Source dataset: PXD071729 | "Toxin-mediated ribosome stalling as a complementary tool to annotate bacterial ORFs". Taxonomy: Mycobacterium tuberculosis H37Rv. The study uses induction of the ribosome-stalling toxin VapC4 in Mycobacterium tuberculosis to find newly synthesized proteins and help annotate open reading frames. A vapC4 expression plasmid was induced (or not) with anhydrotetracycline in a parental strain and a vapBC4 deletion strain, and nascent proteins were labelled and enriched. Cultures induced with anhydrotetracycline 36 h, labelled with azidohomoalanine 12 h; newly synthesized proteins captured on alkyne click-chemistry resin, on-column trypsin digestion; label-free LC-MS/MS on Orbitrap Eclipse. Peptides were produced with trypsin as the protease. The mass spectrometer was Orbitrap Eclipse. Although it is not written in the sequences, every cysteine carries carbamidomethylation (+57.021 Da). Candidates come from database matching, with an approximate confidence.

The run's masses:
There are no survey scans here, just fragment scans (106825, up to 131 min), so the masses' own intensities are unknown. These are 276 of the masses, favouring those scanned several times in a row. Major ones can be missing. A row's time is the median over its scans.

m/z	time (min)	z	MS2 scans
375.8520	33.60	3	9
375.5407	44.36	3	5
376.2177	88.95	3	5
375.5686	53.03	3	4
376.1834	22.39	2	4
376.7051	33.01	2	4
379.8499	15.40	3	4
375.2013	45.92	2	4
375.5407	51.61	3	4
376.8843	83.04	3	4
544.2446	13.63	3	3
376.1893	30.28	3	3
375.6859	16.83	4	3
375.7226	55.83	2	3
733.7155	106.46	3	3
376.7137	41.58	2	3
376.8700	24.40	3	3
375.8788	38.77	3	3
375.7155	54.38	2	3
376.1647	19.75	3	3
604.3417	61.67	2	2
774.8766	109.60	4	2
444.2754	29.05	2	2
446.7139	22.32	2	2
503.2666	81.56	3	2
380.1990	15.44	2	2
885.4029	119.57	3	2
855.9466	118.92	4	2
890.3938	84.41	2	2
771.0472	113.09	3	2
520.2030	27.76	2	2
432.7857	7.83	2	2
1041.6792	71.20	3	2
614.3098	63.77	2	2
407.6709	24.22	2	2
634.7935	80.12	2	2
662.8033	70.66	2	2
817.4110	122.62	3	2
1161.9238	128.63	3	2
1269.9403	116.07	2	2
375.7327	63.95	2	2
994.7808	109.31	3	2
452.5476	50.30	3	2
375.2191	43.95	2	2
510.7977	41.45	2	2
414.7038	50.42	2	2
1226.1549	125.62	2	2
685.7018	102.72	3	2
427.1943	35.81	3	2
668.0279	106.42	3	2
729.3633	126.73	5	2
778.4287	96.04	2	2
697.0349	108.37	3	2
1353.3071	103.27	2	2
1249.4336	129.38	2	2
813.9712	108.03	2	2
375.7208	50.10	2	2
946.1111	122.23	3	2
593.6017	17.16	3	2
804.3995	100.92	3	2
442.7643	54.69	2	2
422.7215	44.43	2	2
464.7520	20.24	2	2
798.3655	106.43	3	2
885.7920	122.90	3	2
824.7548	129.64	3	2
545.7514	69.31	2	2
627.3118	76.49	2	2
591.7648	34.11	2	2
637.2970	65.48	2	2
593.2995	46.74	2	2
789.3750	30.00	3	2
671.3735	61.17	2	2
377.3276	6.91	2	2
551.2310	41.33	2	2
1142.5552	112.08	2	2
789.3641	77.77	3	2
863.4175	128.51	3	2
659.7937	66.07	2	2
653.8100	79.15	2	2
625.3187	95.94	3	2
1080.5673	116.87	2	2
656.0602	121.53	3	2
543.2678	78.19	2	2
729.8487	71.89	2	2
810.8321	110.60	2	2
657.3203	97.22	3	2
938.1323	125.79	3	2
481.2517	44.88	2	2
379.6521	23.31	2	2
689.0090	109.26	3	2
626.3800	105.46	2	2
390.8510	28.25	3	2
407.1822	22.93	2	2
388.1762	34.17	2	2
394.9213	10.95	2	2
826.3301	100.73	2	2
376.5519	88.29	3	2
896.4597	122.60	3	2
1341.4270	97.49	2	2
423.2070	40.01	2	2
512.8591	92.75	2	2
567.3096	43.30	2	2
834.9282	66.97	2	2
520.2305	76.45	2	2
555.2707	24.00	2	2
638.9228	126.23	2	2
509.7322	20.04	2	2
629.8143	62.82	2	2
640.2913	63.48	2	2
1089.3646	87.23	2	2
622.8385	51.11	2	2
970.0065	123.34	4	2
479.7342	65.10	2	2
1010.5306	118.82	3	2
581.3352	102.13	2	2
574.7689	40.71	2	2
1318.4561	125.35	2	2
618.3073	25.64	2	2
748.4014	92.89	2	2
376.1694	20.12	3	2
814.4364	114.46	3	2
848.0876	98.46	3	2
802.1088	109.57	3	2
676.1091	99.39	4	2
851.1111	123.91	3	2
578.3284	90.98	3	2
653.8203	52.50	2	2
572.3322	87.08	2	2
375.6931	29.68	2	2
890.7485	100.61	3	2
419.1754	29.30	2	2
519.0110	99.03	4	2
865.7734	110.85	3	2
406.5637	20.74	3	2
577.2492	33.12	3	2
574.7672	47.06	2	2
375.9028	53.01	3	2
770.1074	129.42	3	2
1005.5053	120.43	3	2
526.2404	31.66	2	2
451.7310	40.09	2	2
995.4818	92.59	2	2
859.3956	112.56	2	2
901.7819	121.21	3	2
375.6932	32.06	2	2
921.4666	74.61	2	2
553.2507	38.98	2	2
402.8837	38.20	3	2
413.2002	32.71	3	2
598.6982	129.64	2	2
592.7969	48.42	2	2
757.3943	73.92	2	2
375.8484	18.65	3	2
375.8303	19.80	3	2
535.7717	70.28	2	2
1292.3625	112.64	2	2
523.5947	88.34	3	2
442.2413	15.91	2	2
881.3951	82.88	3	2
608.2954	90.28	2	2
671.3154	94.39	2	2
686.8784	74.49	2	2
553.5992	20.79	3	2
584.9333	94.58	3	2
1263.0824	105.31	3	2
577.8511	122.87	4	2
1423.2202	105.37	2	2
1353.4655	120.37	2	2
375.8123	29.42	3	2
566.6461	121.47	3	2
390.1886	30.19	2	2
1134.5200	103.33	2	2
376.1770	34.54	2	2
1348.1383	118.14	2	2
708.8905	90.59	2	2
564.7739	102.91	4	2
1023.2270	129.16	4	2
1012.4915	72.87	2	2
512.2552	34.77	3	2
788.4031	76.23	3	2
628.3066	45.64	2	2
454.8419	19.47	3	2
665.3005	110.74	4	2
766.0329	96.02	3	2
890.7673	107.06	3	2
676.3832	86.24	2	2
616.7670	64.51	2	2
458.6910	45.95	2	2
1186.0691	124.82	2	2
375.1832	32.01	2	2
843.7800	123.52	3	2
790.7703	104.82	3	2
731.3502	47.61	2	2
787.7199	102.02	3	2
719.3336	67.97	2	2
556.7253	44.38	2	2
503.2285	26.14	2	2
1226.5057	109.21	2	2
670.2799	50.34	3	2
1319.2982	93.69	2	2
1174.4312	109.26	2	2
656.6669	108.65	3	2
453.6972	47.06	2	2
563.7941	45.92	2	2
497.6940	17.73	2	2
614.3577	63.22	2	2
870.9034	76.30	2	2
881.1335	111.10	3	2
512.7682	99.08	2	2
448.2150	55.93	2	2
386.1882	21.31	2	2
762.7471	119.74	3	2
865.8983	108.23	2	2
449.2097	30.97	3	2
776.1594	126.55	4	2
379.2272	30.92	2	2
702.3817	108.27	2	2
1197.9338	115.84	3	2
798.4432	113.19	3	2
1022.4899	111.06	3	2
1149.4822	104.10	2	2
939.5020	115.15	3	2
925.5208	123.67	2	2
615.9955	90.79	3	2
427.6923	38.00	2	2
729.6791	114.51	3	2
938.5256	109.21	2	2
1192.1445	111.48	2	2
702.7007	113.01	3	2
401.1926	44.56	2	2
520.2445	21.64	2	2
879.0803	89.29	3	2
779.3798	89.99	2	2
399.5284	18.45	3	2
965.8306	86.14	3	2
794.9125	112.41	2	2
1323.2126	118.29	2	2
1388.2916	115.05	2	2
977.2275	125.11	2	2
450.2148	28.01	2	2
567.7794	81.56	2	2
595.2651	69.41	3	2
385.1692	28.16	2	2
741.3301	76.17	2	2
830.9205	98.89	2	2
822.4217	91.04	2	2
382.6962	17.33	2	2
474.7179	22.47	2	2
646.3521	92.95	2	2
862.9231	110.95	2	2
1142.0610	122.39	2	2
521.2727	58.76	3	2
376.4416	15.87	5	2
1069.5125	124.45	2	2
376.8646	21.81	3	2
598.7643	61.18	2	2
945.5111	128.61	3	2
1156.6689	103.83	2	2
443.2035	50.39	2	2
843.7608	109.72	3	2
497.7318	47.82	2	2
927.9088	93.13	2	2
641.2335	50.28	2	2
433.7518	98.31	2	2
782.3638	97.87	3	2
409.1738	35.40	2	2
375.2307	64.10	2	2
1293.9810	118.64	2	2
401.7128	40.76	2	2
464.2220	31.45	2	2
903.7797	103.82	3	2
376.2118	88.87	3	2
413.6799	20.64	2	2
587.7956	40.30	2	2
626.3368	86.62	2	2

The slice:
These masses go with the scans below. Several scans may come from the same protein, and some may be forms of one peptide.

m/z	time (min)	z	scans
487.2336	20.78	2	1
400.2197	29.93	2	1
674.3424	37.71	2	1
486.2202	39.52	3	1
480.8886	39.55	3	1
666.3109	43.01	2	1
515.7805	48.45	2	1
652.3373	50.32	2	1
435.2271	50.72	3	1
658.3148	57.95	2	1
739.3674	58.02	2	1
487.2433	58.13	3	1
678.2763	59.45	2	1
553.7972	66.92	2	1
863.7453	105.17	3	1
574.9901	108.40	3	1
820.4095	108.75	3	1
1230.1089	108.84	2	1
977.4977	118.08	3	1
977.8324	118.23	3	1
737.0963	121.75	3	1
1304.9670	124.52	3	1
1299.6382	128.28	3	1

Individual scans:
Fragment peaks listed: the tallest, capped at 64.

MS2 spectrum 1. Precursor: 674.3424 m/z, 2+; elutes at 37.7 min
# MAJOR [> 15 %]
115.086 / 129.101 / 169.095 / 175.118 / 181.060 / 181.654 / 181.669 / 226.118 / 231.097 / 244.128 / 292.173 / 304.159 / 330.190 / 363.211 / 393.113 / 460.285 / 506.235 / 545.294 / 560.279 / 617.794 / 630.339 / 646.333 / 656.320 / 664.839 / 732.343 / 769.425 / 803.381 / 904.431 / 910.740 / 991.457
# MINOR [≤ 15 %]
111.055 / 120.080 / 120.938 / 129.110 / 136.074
Assignments:
- y1, 175.12
- y2, 304.16
- y6, 732.34
- y7, 803.38
- y8, 904.43
- y9, 991.46
- y10²⁺, 560.28
- y11²⁺, 617.79
- b5, 545.29
- int. DK, 244.13
Candidates, best first:
1) IDKSTAELADER [almost certain]

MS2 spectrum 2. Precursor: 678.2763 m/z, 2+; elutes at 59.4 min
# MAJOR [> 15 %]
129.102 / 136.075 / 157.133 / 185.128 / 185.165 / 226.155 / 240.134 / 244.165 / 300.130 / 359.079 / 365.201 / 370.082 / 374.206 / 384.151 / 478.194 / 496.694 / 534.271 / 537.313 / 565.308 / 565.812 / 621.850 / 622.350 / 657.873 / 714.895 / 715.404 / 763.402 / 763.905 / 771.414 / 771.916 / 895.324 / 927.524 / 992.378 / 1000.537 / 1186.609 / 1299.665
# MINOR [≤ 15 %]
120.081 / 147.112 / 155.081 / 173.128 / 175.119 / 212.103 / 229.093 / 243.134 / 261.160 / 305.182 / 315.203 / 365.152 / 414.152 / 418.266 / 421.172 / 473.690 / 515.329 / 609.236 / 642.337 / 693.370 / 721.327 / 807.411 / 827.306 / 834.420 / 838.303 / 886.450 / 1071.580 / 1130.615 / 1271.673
Assignments: no ion series assigned
Candidates, best first: not identified

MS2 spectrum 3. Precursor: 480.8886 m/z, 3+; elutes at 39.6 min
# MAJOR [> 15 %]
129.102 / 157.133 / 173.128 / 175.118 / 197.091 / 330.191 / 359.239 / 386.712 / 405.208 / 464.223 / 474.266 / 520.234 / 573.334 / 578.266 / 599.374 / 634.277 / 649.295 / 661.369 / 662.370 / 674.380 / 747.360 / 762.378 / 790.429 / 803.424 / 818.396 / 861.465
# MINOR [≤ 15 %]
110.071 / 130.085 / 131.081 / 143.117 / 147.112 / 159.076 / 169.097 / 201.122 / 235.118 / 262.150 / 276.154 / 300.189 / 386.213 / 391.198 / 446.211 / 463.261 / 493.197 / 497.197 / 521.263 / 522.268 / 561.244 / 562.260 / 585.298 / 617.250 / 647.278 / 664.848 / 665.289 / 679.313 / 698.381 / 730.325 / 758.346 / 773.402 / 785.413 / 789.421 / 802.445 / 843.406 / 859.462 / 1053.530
Assignments:
- y1, 175.12
- y2, 262.15
- y3, 464.22
- y4, 578.27
- y5, 679.31
- b2, 169.10
- b6, 665.29
- y3-H2O, 446.21
- y4-NH3, 561.24
- b6-H2O, 647.28
- imm H, 110.07
Candidates, best first:
1) APHTEEPTNW[Oxidation]SR [highly likely]

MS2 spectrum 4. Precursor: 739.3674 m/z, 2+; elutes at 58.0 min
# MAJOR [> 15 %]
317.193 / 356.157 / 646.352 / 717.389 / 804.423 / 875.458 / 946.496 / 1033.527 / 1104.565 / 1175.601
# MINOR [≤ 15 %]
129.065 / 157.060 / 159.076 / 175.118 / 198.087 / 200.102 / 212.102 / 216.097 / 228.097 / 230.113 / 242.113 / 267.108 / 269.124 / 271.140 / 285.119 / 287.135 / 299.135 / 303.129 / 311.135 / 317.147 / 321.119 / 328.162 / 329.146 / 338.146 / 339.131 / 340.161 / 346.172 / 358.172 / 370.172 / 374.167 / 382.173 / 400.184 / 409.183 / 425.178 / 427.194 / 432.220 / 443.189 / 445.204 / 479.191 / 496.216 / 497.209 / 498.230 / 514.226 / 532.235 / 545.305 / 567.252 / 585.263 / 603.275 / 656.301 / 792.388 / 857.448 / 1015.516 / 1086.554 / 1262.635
Assignments:
- y1, 175.12
- y3, 317.19
- y4, 432.22
- y5, 545.31
- y6, 646.35
- y7, 717.39
- y8, 804.42
- y9, 875.46
- y10, 946.50
- y11, 1033.53
- y12, 1104.57
- y13, 1175.60
- y14, 1262.64
- b2, 129.07
- b3, 216.10
- b4, 303.13
- b5, 374.17
- b6, 445.20
- b7, 532.24
- b8, 603.28
- y9-H2O, 857.45
- y11-H2O, 1015.52
- y12-H2O, 1086.55
- b3-H2O, 198.09
- b4-H2O, 285.12
- b5-H2O, 356.16
- b6-H2O, 427.19
- b7-H2O, 514.23
- b8-H2O, 585.26
- b9-H2O, 656.30
- a5, 346.17
- int. AS, 159.08
- int. SAA-H2O, 212.10
- int. SAA, 230.11
- int. ASSA, 317.15
Candidates, best first:
1) GASSAASAASATIDAAR [almost certain]

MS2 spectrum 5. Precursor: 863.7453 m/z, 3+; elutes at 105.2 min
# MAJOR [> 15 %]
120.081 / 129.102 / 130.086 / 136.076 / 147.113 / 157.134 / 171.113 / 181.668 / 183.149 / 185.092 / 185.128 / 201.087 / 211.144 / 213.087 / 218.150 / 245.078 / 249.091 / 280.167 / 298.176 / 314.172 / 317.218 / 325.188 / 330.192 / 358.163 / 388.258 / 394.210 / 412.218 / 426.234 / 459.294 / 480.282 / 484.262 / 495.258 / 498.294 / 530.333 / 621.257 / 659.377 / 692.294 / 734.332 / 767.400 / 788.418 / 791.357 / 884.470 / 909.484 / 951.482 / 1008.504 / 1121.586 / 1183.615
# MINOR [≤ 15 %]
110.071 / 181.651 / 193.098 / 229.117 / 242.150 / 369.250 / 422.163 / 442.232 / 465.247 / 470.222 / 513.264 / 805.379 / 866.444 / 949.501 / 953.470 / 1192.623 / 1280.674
Assignments:
- y1, 147.11
- y11, 1183.62
- b2, 249.09
- y1-H2O, 129.10
- y1-NH3, 130.09
- b2-CH4SO, 185.09
- b3-CH4SO, 298.18
- imm H, 110.07
- imm F, 120.08
- imm Y, 136.08
Candidates, best first:
1) M[Oxidation]TIWGNHSATQYPDLFHAEVAGK [about even]

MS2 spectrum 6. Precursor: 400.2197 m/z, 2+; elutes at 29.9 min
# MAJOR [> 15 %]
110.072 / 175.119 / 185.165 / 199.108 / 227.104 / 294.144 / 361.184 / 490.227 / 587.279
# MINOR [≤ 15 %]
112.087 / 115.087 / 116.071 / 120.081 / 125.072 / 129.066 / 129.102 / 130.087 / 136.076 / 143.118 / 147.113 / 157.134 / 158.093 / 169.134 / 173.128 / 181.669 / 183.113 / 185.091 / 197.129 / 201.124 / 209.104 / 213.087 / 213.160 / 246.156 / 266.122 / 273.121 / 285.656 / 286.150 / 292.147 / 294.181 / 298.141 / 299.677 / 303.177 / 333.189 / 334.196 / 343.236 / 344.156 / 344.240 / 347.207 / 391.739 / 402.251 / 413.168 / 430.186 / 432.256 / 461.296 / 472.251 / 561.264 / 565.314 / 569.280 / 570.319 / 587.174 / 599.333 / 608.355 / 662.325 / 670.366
Assignments:
- y1, 175.12
- y3, 361.18
- y4, 490.23
- y5, 587.28
- y5²⁺, 294.14
- b2, 213.16
- y1-NH3, 158.09
- y2-NH3, 273.12
- y3-NH3, 344.16
- a2, 185.17
- int. VP-CO, 169.13
- int. VP, 197.13
- int. PE-CO, 199.11
- int. PE, 227.10
- int. PEA, 298.14
- int. PEAD, 413.17
- imm R-NH3, 112.09
Candidates, best first:
1) LVPEADR [highly likely]

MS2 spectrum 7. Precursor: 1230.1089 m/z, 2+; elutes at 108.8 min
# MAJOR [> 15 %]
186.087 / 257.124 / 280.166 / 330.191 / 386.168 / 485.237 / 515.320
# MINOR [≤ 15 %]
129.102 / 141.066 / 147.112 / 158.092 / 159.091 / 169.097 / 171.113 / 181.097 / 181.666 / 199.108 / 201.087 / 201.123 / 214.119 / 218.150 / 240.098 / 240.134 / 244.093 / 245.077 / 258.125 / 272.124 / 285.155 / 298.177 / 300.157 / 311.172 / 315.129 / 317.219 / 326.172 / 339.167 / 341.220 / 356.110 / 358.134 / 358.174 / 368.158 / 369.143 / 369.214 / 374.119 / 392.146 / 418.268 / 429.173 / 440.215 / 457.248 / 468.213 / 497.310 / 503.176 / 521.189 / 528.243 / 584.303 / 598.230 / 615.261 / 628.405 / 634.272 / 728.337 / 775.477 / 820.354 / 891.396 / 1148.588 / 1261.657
Assignments:
- y1, 147.11
- y2, 218.15
- y3, 317.22
- y4, 418.27
- y5, 515.32
- y6, 628.41
- y7, 775.48
- y10, 1148.59
- y11, 1261.66
- b2, 186.09
- b3, 257.12
- b4, 386.17
- b5, 485.24
- b6, 584.30
- y1-H2O, 129.10
- y2-NH3, 201.12
- y5-H2O, 497.31
- b3-NH3, 240.10
- b4-H2O, 368.16
- b4-NH3, 369.14
- b5-NH3, 468.21
- a2, 158.09
- a4, 358.17
- int. VA, 171.11
- int. PT-H2O, 181.10
- int. PT, 199.11
- int. AE, 201.09
- int. VN, 214.12
- int. DQ, 244.09
- int. ED, 245.08
- int. AW, 258.13
- int. AAE, 272.12
- int. PTV-H2O, 280.17
- int. PTV, 298.18
- int. AEV, 300.16
- int. DQA, 315.13
- int. EDE-H2O, 356.11
- int. NDQ, 358.13
- int. PTVA, 369.21
- int. EDE, 374.12
- int. DEF, 392.15
- int. NDQA, 429.17
- int. EDEF, 521.19
- imm W, 159.09
Candidates, best first:
1) NAAEVVNDQAWIEDEFIPTVAK [almost certain]

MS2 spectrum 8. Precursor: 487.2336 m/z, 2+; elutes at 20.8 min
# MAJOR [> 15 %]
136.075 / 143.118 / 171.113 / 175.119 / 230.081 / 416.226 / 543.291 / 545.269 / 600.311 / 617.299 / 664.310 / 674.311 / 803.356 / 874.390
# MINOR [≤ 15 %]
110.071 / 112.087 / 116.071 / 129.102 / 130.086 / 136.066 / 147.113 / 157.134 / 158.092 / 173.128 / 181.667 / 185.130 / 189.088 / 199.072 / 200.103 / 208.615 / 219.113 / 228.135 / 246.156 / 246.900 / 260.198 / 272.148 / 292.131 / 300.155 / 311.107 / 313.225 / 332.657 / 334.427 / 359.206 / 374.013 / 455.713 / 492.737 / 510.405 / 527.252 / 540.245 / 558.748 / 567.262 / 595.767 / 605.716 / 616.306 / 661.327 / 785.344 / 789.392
Assignments:
- y1, 175.12
- y4, 416.23
- y4²⁺, 208.62
- y5, 545.27
- y6, 674.31
- y7, 803.36
- y8, 874.39
- b2, 171.11
- b3, 300.16
- y1-NH3, 158.09
- y4-NH3²⁺, 200.10
- y5-H2O, 527.25
- y7-H2O, 785.34
- a2, 143.12
- imm R-NH3, 112.09
Candidates, best first:
1) VAEEEPSGR [almost certain]

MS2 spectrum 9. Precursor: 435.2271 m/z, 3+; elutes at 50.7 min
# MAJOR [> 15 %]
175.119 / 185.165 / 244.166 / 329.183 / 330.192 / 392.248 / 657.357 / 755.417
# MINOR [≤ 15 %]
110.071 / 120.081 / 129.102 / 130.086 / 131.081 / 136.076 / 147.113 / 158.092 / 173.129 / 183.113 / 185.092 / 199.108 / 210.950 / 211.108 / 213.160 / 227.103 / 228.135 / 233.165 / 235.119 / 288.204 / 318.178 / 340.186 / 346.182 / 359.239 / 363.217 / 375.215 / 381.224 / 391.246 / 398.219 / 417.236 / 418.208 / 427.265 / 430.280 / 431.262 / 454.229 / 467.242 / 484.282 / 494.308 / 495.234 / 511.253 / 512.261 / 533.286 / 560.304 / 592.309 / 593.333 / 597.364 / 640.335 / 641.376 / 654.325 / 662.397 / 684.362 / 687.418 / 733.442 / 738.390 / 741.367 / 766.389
Assignments:
- y1, 175.12
- y4, 430.28
- y5, 593.33
- y8²⁺, 454.23
- b5, 511.25
- y1-NH3, 158.09
- imm Y, 136.08
Candidates, best first:
1) VPAENAEYVGVR [highly likely]

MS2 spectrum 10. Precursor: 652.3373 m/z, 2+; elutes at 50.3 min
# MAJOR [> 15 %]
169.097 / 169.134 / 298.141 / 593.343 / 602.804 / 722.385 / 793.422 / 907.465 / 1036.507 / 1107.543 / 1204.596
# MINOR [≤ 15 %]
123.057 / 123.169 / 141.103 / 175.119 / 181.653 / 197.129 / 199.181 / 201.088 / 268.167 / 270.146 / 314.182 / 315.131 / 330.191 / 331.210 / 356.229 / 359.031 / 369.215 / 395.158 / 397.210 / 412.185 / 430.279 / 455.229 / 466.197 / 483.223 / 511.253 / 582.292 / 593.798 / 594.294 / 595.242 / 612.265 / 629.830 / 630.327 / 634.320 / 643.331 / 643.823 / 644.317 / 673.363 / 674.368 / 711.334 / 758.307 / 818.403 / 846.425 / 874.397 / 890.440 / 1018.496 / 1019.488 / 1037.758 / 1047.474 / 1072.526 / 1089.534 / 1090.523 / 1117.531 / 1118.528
The same neutral mass as scan 9, in a different charge state and at about the same time. The peaks in common include that scan's b5, y1, y4 and y5.
Assignments:
- y1, 175.12
- y3, 331.21
- y4, 430.28
- y5, 593.34
- y6, 722.39
- y7, 793.42
- y8, 907.47
- y9, 1036.51
- y10, 1107.54
- y11, 1204.60
- y11²⁺, 602.80
- b2, 197.13
- b3, 268.17
- b4, 397.21
- b5, 511.25
- b6, 582.29
- b7, 711.33
- b8, 874.40
- y3-NH3, 314.18
- y8-NH3, 890.44
- y9-H2O, 1018.50
- y9-NH3, 1019.49
- y10-H2O, 1089.53
- y10-NH3, 1090.52
- y11-H2O²⁺, 593.80
- y11-NH3²⁺, 594.29
- a2, 169.13
- a4, 369.22
- prec-H2O²⁺, 643.33
- prec-NH3²⁺, 643.82
- int. PA-CO, 141.10
- int. PA, 169.10
- int. AE, 201.09
- int. PAE, 298.14
- int. AEN, 315.13
- int. PAEN, 412.19
- int. PAENA, 483.22
- int. PAENAE, 612.27
Candidates, best first:
1) VPAENAEYVGVR [almost certain]

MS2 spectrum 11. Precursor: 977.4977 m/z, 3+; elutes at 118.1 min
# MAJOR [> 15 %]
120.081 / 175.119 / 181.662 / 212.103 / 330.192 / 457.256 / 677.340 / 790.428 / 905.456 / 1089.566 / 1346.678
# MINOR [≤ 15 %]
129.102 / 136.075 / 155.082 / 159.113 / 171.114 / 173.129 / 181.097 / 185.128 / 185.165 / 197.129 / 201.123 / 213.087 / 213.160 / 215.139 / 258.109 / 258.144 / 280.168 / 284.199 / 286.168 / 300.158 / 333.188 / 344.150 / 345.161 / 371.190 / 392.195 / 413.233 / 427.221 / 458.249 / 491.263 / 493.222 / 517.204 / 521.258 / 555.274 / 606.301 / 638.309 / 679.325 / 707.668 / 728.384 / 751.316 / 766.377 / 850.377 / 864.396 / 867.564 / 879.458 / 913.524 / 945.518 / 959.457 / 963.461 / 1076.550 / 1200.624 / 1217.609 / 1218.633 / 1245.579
Assignments:
- y1, 175.12
- y3, 333.19
- y4, 493.22
- y5, 606.30
- y6, 677.34
- y7, 790.43
- y8, 905.46
- y10, 1089.57
- y11, 1217.61
- y12, 1346.68
- y16²⁺, 879.46
- b2, 213.16
- b3, 284.20
- b8, 850.38
- b9, 963.46
- b10, 1076.55
- y9-NH3, 959.46
- y11-NH3, 1200.62
- a2, 185.17
- int. LAD, 300.16
- int. CAI, 345.16
- int. EQL, 371.19
- int. PTVE, 427.22
- int. PTVEQ, 555.27
- imm Y, 136.08
Candidates, best first:
1) VLAYGDCAIIPNPTVEQLADIAICSAR [almost certain]

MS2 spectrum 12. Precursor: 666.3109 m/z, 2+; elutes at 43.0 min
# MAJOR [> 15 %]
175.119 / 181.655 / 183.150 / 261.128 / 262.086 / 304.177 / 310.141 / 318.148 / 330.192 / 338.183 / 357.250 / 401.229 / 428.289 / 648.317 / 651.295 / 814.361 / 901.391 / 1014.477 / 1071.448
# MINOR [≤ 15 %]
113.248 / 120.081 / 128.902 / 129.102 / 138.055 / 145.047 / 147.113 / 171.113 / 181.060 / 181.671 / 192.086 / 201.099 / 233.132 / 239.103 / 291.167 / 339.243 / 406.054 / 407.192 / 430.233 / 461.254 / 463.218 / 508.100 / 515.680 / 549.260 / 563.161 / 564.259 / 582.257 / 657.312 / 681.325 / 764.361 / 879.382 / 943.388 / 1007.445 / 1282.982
Assignments:
- y1, 147.11
- y3, 291.17
- y5, 463.22
- y6, 564.26
- y7, 651.30
- y8, 814.36
- y9, 901.39
- y10, 1014.48
- b2, 171.11
- b3, 318.15
- b6, 681.33
- y1-H2O, 129.10
- prec-H2O²⁺, 657.31
Candidates, best first:
1) VAM[Oxidation]LSYSTGDSGK [almost certain]

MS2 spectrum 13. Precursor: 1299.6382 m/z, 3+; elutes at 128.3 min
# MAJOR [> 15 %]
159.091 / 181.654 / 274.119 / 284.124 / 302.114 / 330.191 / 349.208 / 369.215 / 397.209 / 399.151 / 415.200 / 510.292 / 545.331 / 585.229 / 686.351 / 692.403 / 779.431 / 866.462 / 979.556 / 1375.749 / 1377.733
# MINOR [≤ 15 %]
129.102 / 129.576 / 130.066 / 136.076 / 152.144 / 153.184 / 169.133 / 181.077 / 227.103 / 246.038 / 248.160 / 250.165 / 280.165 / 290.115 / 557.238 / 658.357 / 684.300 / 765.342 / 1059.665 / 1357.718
Assignments:
- y2, 248.16
- y3, 349.21
- y5, 545.33
- y6, 692.40
- y7, 779.43
- y8, 866.46
- y9, 979.56
- y13, 1375.75
- b2, 302.11
- b3, 415.20
- b6, 686.35
- y1-H2O, 129.10
- a2, 274.12
- a6, 658.36
- int. PE, 227.10
- int. PAD, 284.12
- int. SMA, 290.12
- int. LGTP, 369.22
- int. PEGL, 397.21
- int. PADD, 399.15
- int. PEGLI, 510.29
- int. PADDW, 585.23
- int. PADDWV, 684.30
- imm Y, 136.08
- imm W, 159.09
Candidates, best first:
1) DWLLGTPADDWVSMAVVSDGSYGVPEGLISSFPVTTK [highly likely]

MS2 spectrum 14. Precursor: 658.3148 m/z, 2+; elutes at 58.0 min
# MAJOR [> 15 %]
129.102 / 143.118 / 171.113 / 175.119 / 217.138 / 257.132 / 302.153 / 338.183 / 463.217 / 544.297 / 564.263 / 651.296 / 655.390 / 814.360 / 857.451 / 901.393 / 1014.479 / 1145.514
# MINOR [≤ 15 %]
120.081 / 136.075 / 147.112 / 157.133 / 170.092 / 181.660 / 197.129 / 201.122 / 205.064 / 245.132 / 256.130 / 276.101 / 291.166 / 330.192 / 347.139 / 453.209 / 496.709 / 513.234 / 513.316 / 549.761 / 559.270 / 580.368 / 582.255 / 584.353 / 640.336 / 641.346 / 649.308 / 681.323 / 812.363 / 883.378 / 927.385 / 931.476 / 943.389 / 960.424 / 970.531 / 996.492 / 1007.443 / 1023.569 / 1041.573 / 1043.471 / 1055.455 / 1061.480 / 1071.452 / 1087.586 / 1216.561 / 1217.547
Relative to scan 12, the neutral mass is about 15.99 Da lighter. The peaks in common include that scan's y1, y3, y5, y6, y7, y8, y9 and y10. Shifted by that mass: scan 12's b3 to 302.15.
Assignments:
- y1, 147.11
- y3, 291.17
- y5, 463.22
- y6, 564.26
- y7, 651.30
- y8, 814.36
- y9, 901.39
- y10, 1014.48
- y11, 1145.51
- y12, 1216.56
- b2, 171.11
- b3, 302.15
- y1-H2O, 129.10
- y9-H2O, 883.38
- b10-H2O, 1007.44
- a2, 143.12
- prec-H2O²⁺, 649.31
- int. LS, 201.12
- int. ML-CO, 217.14
- int. ML, 245.13
- imm Y, 136.08
Candidates, best first:
1) VAMLSYSTGDSGK [almost certain]
Likely also present: M[Oxidation]GAAISDAAPQLR/2 at m/z 658.84, with y1 175.12, b2 205.06, b3 276.10, b4 347.14, y4 513.32, y5 584.35, y6 655.39, y8 857.45, y9 970.53, y10 1041.57

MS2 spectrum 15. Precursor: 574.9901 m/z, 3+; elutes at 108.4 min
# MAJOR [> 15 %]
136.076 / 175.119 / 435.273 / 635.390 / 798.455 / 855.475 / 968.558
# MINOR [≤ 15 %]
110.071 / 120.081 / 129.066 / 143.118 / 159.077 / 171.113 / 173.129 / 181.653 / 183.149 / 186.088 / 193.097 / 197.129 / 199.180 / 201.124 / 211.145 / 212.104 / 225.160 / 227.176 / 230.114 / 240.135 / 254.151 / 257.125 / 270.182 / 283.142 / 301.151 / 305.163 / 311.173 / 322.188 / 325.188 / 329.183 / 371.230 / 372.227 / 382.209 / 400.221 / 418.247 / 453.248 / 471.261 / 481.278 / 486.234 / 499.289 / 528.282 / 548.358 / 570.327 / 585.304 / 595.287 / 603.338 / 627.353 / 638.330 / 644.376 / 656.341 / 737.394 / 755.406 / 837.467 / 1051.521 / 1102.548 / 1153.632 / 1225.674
Assignments:
- y1, 175.12
- y2, 322.19
- y3, 435.27
- y4, 548.36
- y5, 635.39
- y6, 798.46
- y7, 855.48
- y8, 968.56
- y10, 1153.63
- b2, 171.11
- b3, 270.18
- b4, 371.23
- b6, 499.29
- b7, 570.33
- b8, 627.35
- b9, 755.41
- y2-NH3, 305.16
- y3-NH3, 418.25
- y7-H2O, 837.47
- b6-H2O, 481.28
- b9-H2O, 737.39
- a2, 143.12
- int. GA, 129.07
- int. TG, 159.08
- int. VT-CO, 173.13
- int. GQ, 186.09
- int. LL-CO, 199.18
- int. VT, 201.12
- int. TGA-H2O, 212.10
- int. LL, 227.18
- int. TGA, 230.11
- int. AGQ, 257.13
- int. TGAA, 301.15
- int. AVTG, 329.18
- imm F, 120.08
- imm Y, 136.08
Candidates, best first:
1) VAVTGAAGQIGYSLLFR [almost certain]

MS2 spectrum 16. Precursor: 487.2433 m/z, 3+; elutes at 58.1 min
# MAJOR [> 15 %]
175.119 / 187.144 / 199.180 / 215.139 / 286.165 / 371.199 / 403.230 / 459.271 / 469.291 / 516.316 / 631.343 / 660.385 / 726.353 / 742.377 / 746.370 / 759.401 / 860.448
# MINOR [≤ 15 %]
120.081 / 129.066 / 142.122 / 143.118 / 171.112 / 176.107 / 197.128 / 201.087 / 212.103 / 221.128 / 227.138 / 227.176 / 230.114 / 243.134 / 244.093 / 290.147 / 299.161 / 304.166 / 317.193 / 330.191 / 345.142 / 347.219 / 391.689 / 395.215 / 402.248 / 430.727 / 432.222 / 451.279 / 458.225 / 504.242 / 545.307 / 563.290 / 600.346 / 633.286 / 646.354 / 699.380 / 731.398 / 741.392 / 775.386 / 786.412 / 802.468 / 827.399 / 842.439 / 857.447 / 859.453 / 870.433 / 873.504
Assignments:
- y1, 175.12
- y3, 317.19
- y4, 432.22
- y5, 545.31
- y7, 699.38
- y8, 786.41
- y9, 857.45
- b2, 129.07
Candidates, best first:
1) GASSAASAASAT[Dehydrated]IDAAR [less likely]
2) GASSAASAAS[Dehydrated]ATIDAAR [less likely]
The doubt is over which residue is modified.

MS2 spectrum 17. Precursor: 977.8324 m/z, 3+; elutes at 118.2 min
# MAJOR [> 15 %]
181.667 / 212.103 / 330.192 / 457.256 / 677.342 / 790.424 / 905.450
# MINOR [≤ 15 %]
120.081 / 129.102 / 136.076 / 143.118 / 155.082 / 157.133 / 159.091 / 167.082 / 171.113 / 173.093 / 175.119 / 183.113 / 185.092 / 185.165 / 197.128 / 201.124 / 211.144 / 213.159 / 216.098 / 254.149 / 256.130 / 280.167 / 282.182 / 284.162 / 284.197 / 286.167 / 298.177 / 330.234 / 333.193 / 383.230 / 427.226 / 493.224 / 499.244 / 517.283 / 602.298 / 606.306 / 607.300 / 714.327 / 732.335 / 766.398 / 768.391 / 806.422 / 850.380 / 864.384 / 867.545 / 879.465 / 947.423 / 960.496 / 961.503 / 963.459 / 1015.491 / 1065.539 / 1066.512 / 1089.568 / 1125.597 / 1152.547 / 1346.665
Assignments:
- y1, 175.12
- y3, 333.19
- y4, 493.22
- y5, 606.31
- y6, 677.34
- y7, 790.42
- y8, 905.45
- y10, 1089.57
- y12, 1346.67
- b2, 213.16
- b3, 284.20
- b8, 850.38
- b9, 963.46
- a2, 185.17
- int. PTV-H2O, 280.17
- int. PTV, 298.18
- imm Y, 136.08
Candidates, best first:
1) VLAYGDCAIIPNPTVEQLADIAICSAR picked at isotope +1 [almost certain]

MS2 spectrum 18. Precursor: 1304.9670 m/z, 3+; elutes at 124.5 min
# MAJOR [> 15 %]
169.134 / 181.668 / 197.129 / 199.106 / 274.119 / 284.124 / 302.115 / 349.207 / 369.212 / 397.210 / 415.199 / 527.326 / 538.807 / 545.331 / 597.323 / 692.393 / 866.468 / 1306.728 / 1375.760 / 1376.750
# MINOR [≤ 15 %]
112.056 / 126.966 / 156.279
Compared with scan 13, this peptide measures about 15.99 Da heavier. The peaks in common include scan 13's b2, b3, y3, y5, y6, y8 and y13.
Assignments:
- y3, 349.21
- y5, 545.33
- y6, 692.39
- y8, 866.47
- y13, 1375.76
- b2, 302.12
- b3, 415.20
- y5-H2O, 527.33
- a2, 274.12
- int. VP-CO, 169.13
- int. VP, 197.13
- int. TP, 199.11
- int. PAD, 284.12
- int. LGTP, 369.21
- int. PEGL, 397.21
- int. PEGLIS, 597.32
Candidates, best first:
1) DWLLGTPADDWVSM[Oxidation]AVVSDGSYGVPEGLISSFPVTTK [about even]

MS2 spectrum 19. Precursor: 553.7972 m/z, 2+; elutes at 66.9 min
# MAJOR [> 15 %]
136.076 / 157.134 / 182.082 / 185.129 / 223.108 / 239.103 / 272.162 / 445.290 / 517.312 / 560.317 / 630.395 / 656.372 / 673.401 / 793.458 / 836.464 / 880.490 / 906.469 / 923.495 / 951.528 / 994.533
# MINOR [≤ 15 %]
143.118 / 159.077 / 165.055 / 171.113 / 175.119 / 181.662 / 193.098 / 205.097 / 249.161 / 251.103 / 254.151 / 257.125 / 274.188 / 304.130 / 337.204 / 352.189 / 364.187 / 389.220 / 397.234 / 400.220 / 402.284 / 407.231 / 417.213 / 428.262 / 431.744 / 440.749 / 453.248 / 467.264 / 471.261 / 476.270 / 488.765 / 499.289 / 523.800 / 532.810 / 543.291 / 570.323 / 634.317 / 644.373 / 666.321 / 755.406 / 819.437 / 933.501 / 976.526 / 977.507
Relative to scan 15, the neutral mass is about 616.37 Da lighter. Shared peaks include scan 15's b2, b6, b7 and b9. Shifted by that mass: scan 15's y6 to 182.08 (y1 here), y7 to 239.10 (y2 here), y8 to 352.19 (y3 here).
Assignments:
- y1, 182.08
- y2, 239.10
- y3, 352.19
- b2, 171.11
- b6, 499.29
- b7, 570.32
- b9, 755.41
- a2, 143.12
- imm Y, 136.08
Candidates, best first:
1) VAVTGAAGQIGY [more likely than not]
2) VATVGAAGQIGY [less likely]
The peaks leave doubt about the order of one residue pair.

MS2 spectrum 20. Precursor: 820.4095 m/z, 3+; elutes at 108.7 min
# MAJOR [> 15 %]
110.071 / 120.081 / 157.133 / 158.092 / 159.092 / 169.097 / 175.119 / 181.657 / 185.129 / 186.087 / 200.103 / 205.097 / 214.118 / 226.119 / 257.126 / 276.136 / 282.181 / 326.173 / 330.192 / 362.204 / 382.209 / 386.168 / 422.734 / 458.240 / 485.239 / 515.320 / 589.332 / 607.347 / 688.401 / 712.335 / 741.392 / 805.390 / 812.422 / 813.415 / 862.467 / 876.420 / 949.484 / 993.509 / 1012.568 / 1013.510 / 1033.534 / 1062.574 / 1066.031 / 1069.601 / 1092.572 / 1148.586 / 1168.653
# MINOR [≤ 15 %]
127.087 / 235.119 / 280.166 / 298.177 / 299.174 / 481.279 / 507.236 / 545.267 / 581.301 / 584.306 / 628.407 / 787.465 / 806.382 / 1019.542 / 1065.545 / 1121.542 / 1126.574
The same neutral mass as scan 7, at another charge and at about the same time. Recurring here: scan 7's b2, b3, b4, b5, b6, y5, y6 and y10.
Assignments:
- y5, 515.32
- y6, 628.41
- y9, 1019.54
- y10, 1148.59
- b2, 186.09
- b3, 257.13
- b4, 386.17
- b5, 485.24
- b6, 584.31
- a2, 158.09
- int. PTV-H2O, 280.17
- int. PTV, 298.18
- imm F, 120.08
- imm W, 159.09
Candidates, best first:
1) NAAEVVNDQAWIEDEFIPTVAK [highly likely]

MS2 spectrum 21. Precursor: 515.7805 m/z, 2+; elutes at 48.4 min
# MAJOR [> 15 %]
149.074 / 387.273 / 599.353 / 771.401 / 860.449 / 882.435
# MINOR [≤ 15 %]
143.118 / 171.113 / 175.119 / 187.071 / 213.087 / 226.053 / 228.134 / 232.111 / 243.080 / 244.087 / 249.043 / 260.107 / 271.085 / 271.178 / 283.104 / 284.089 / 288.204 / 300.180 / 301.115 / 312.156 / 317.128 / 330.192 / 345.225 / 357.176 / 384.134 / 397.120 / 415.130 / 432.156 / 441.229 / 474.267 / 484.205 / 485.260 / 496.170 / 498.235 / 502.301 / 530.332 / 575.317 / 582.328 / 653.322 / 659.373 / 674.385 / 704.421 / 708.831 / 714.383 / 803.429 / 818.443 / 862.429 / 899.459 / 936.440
Assignments:
- y1, 175.12
- y3, 345.23
- y4, 474.27
- y5, 575.32
- y6, 674.39
- y7, 803.43
- y8, 860.45
- b2, 171.11
- b3, 228.13
- b4, 357.18
- a2, 143.12
Candidates, best first:
1) AVGEVTEIGR [almost certain]
Likely also present: MQGDPDVLR/2 at m/z 515.75, with b2 260.11, y2 288.20, b3 317.13, y3 387.27, b4 432.16, y4 502.30, y5 599.35, y6 714.38, y7 771.40, y8 899.46

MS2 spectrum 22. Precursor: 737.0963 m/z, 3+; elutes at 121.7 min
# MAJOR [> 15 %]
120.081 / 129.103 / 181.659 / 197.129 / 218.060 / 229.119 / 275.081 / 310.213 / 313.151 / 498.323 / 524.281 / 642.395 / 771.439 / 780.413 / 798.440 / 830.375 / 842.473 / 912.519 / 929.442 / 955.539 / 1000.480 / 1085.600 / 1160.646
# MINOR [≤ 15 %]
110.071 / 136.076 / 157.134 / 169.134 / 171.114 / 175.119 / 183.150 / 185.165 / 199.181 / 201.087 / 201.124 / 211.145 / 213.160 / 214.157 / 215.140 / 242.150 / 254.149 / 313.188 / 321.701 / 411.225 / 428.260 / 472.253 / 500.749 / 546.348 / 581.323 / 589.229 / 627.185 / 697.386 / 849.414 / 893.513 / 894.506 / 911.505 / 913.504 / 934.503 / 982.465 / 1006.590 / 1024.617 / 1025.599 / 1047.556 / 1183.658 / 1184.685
Assignments: no ion series assigned
Candidates, best first: no peptide assigned

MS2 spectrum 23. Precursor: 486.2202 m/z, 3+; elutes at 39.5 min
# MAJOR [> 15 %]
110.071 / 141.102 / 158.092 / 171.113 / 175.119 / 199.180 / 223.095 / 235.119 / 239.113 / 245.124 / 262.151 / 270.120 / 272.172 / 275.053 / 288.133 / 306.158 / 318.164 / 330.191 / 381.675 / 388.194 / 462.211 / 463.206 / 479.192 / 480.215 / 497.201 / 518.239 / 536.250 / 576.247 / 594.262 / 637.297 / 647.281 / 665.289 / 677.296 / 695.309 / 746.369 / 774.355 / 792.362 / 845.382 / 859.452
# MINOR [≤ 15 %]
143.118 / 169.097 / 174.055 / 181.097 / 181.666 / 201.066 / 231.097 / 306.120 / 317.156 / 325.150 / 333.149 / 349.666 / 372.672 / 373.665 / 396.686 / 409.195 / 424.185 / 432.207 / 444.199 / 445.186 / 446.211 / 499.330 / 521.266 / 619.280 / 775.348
Relative to scan 3, this peptide measures about 15.99 Da heavier. Shared peaks include scan 3's b2, b6, y1 and y2. Moved by the same mass: that scan's y3 to 480.22, y4 to 594.26, y5 to 695.31.
Assignments:
- y1, 175.12
- y2, 262.15
- y3, 480.22
- y4, 594.26
- y5, 695.31
- y6, 792.36
- y6²⁺, 396.69
- y9²⁺, 576.25
- b2, 169.10
- b3, 306.16
- b5, 536.25
- b6, 665.29
- b6²⁺, 333.15
- b7²⁺, 381.68
- y1-NH3, 158.09
- y2-NH3, 245.12
- y3-H2O, 462.21
- y5-H2O, 677.30
- y6-H2O, 774.36
- y6-NH3, 775.35
- b5-H2O, 518.24
- b6-H2O, 647.28
- b7-H2O²⁺, 372.67
- b8-H2O, 845.38
- a2, 141.10
- a6, 637.30
- int. TE, 231.10
- int. PH, 235.12
- int. HT, 239.11
- int. HTEE, 497.20
- imm H, 110.07
Candidates, best first:
1) APHTEEPTNW[Dioxidation]SR [highly likely]

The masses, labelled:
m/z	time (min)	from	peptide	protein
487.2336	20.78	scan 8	VAEEEPSGR	Possible thioredoxin protein (Thiol-disulfide interchange protein) (O06392)
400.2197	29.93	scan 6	LVPEADR	Ribosome small subunit-dependent GTPase A (O05873)
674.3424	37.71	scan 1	IDKSTAELADER	mdh
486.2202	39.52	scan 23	APHTEEPTNW[Dioxidation]SR	carD
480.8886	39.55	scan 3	APHTEEPTNW[Oxidation]SR	carD
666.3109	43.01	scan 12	VAM[Oxidation]LSYSTGDSGK	pta
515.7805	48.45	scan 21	AVGEVTEIGR	Ribosome small subunit-dependent GTPase A (O05873)
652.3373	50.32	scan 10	VPAENAEYVGVR	carD
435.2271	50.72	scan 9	VPAENAEYVGVR	carD
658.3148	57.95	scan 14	VAMLSYSTGDSGK	pta
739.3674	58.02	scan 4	GASSAASAASATIDAAR	mdh
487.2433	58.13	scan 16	GASSAASAASAT[Dehydrated]IDAAR (only a guess)	mdh, if the peptide is right
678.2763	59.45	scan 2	unlabelled	-
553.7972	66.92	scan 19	VAVTGAAGQIGY (uncertain)	mdh, if the peptide is right
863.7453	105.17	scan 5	M[Oxidation]TIWGNHSATQYPDLFHAEVAGK (uncertain)	mdh, if the peptide is right
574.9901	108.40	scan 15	VAVTGAAGQIGYSLLFR	mdh
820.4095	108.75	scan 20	NAAEVVNDQAWIEDEFIPTVAK	mdh
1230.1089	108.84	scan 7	NAAEVVNDQAWIEDEFIPTVAK	mdh
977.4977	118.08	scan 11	VLAYGDCAIIPNPTVEQLADIAICSAR	pta
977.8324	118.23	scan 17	VLAYGDCAIIPNPTVEQLADIAICSAR picked at isotope +1	pta
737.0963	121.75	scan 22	unlabelled	-
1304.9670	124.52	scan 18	DWLLGTPADDWVSM[Oxidation]AVVSDGSYGVPEGLISSFPVTTK (uncertain)	mdh, if the peptide is right
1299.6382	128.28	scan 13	DWLLGTPADDWVSMAVVSDGSYGVPEGLISSFPVTTK	mdh

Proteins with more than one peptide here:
- Scans 1, 4, 7, 13, 15 and 20: 5 peptides of Malate dehydrogenase (mdh, P9WK13). These scans cover residues 8-24, 205-226, 236-289 and 309-320 of its 329 residues. Scans 5, 16, 18 and 19 may belong here too.
- Scans 3, 9, 10 and 23: 2 peptides of RNA polymerase-binding transcription factor CarD (carD, P9WJG3). These scans cover residues 48-59 and 76-87 of its 162 residues.
- Scans 6 and 21: 2 peptides of Ribosome small subunit-dependent GTPase A (Rv3228, O05873). These scans cover residues 217-233 of its 330 residues.
- Scans 11, 12, 14 and 17: 2 peptides of Phosphate acetyltransferase (pta, P9WHP1). These scans cover residues 524-550 and 561-573 of its 690 residues.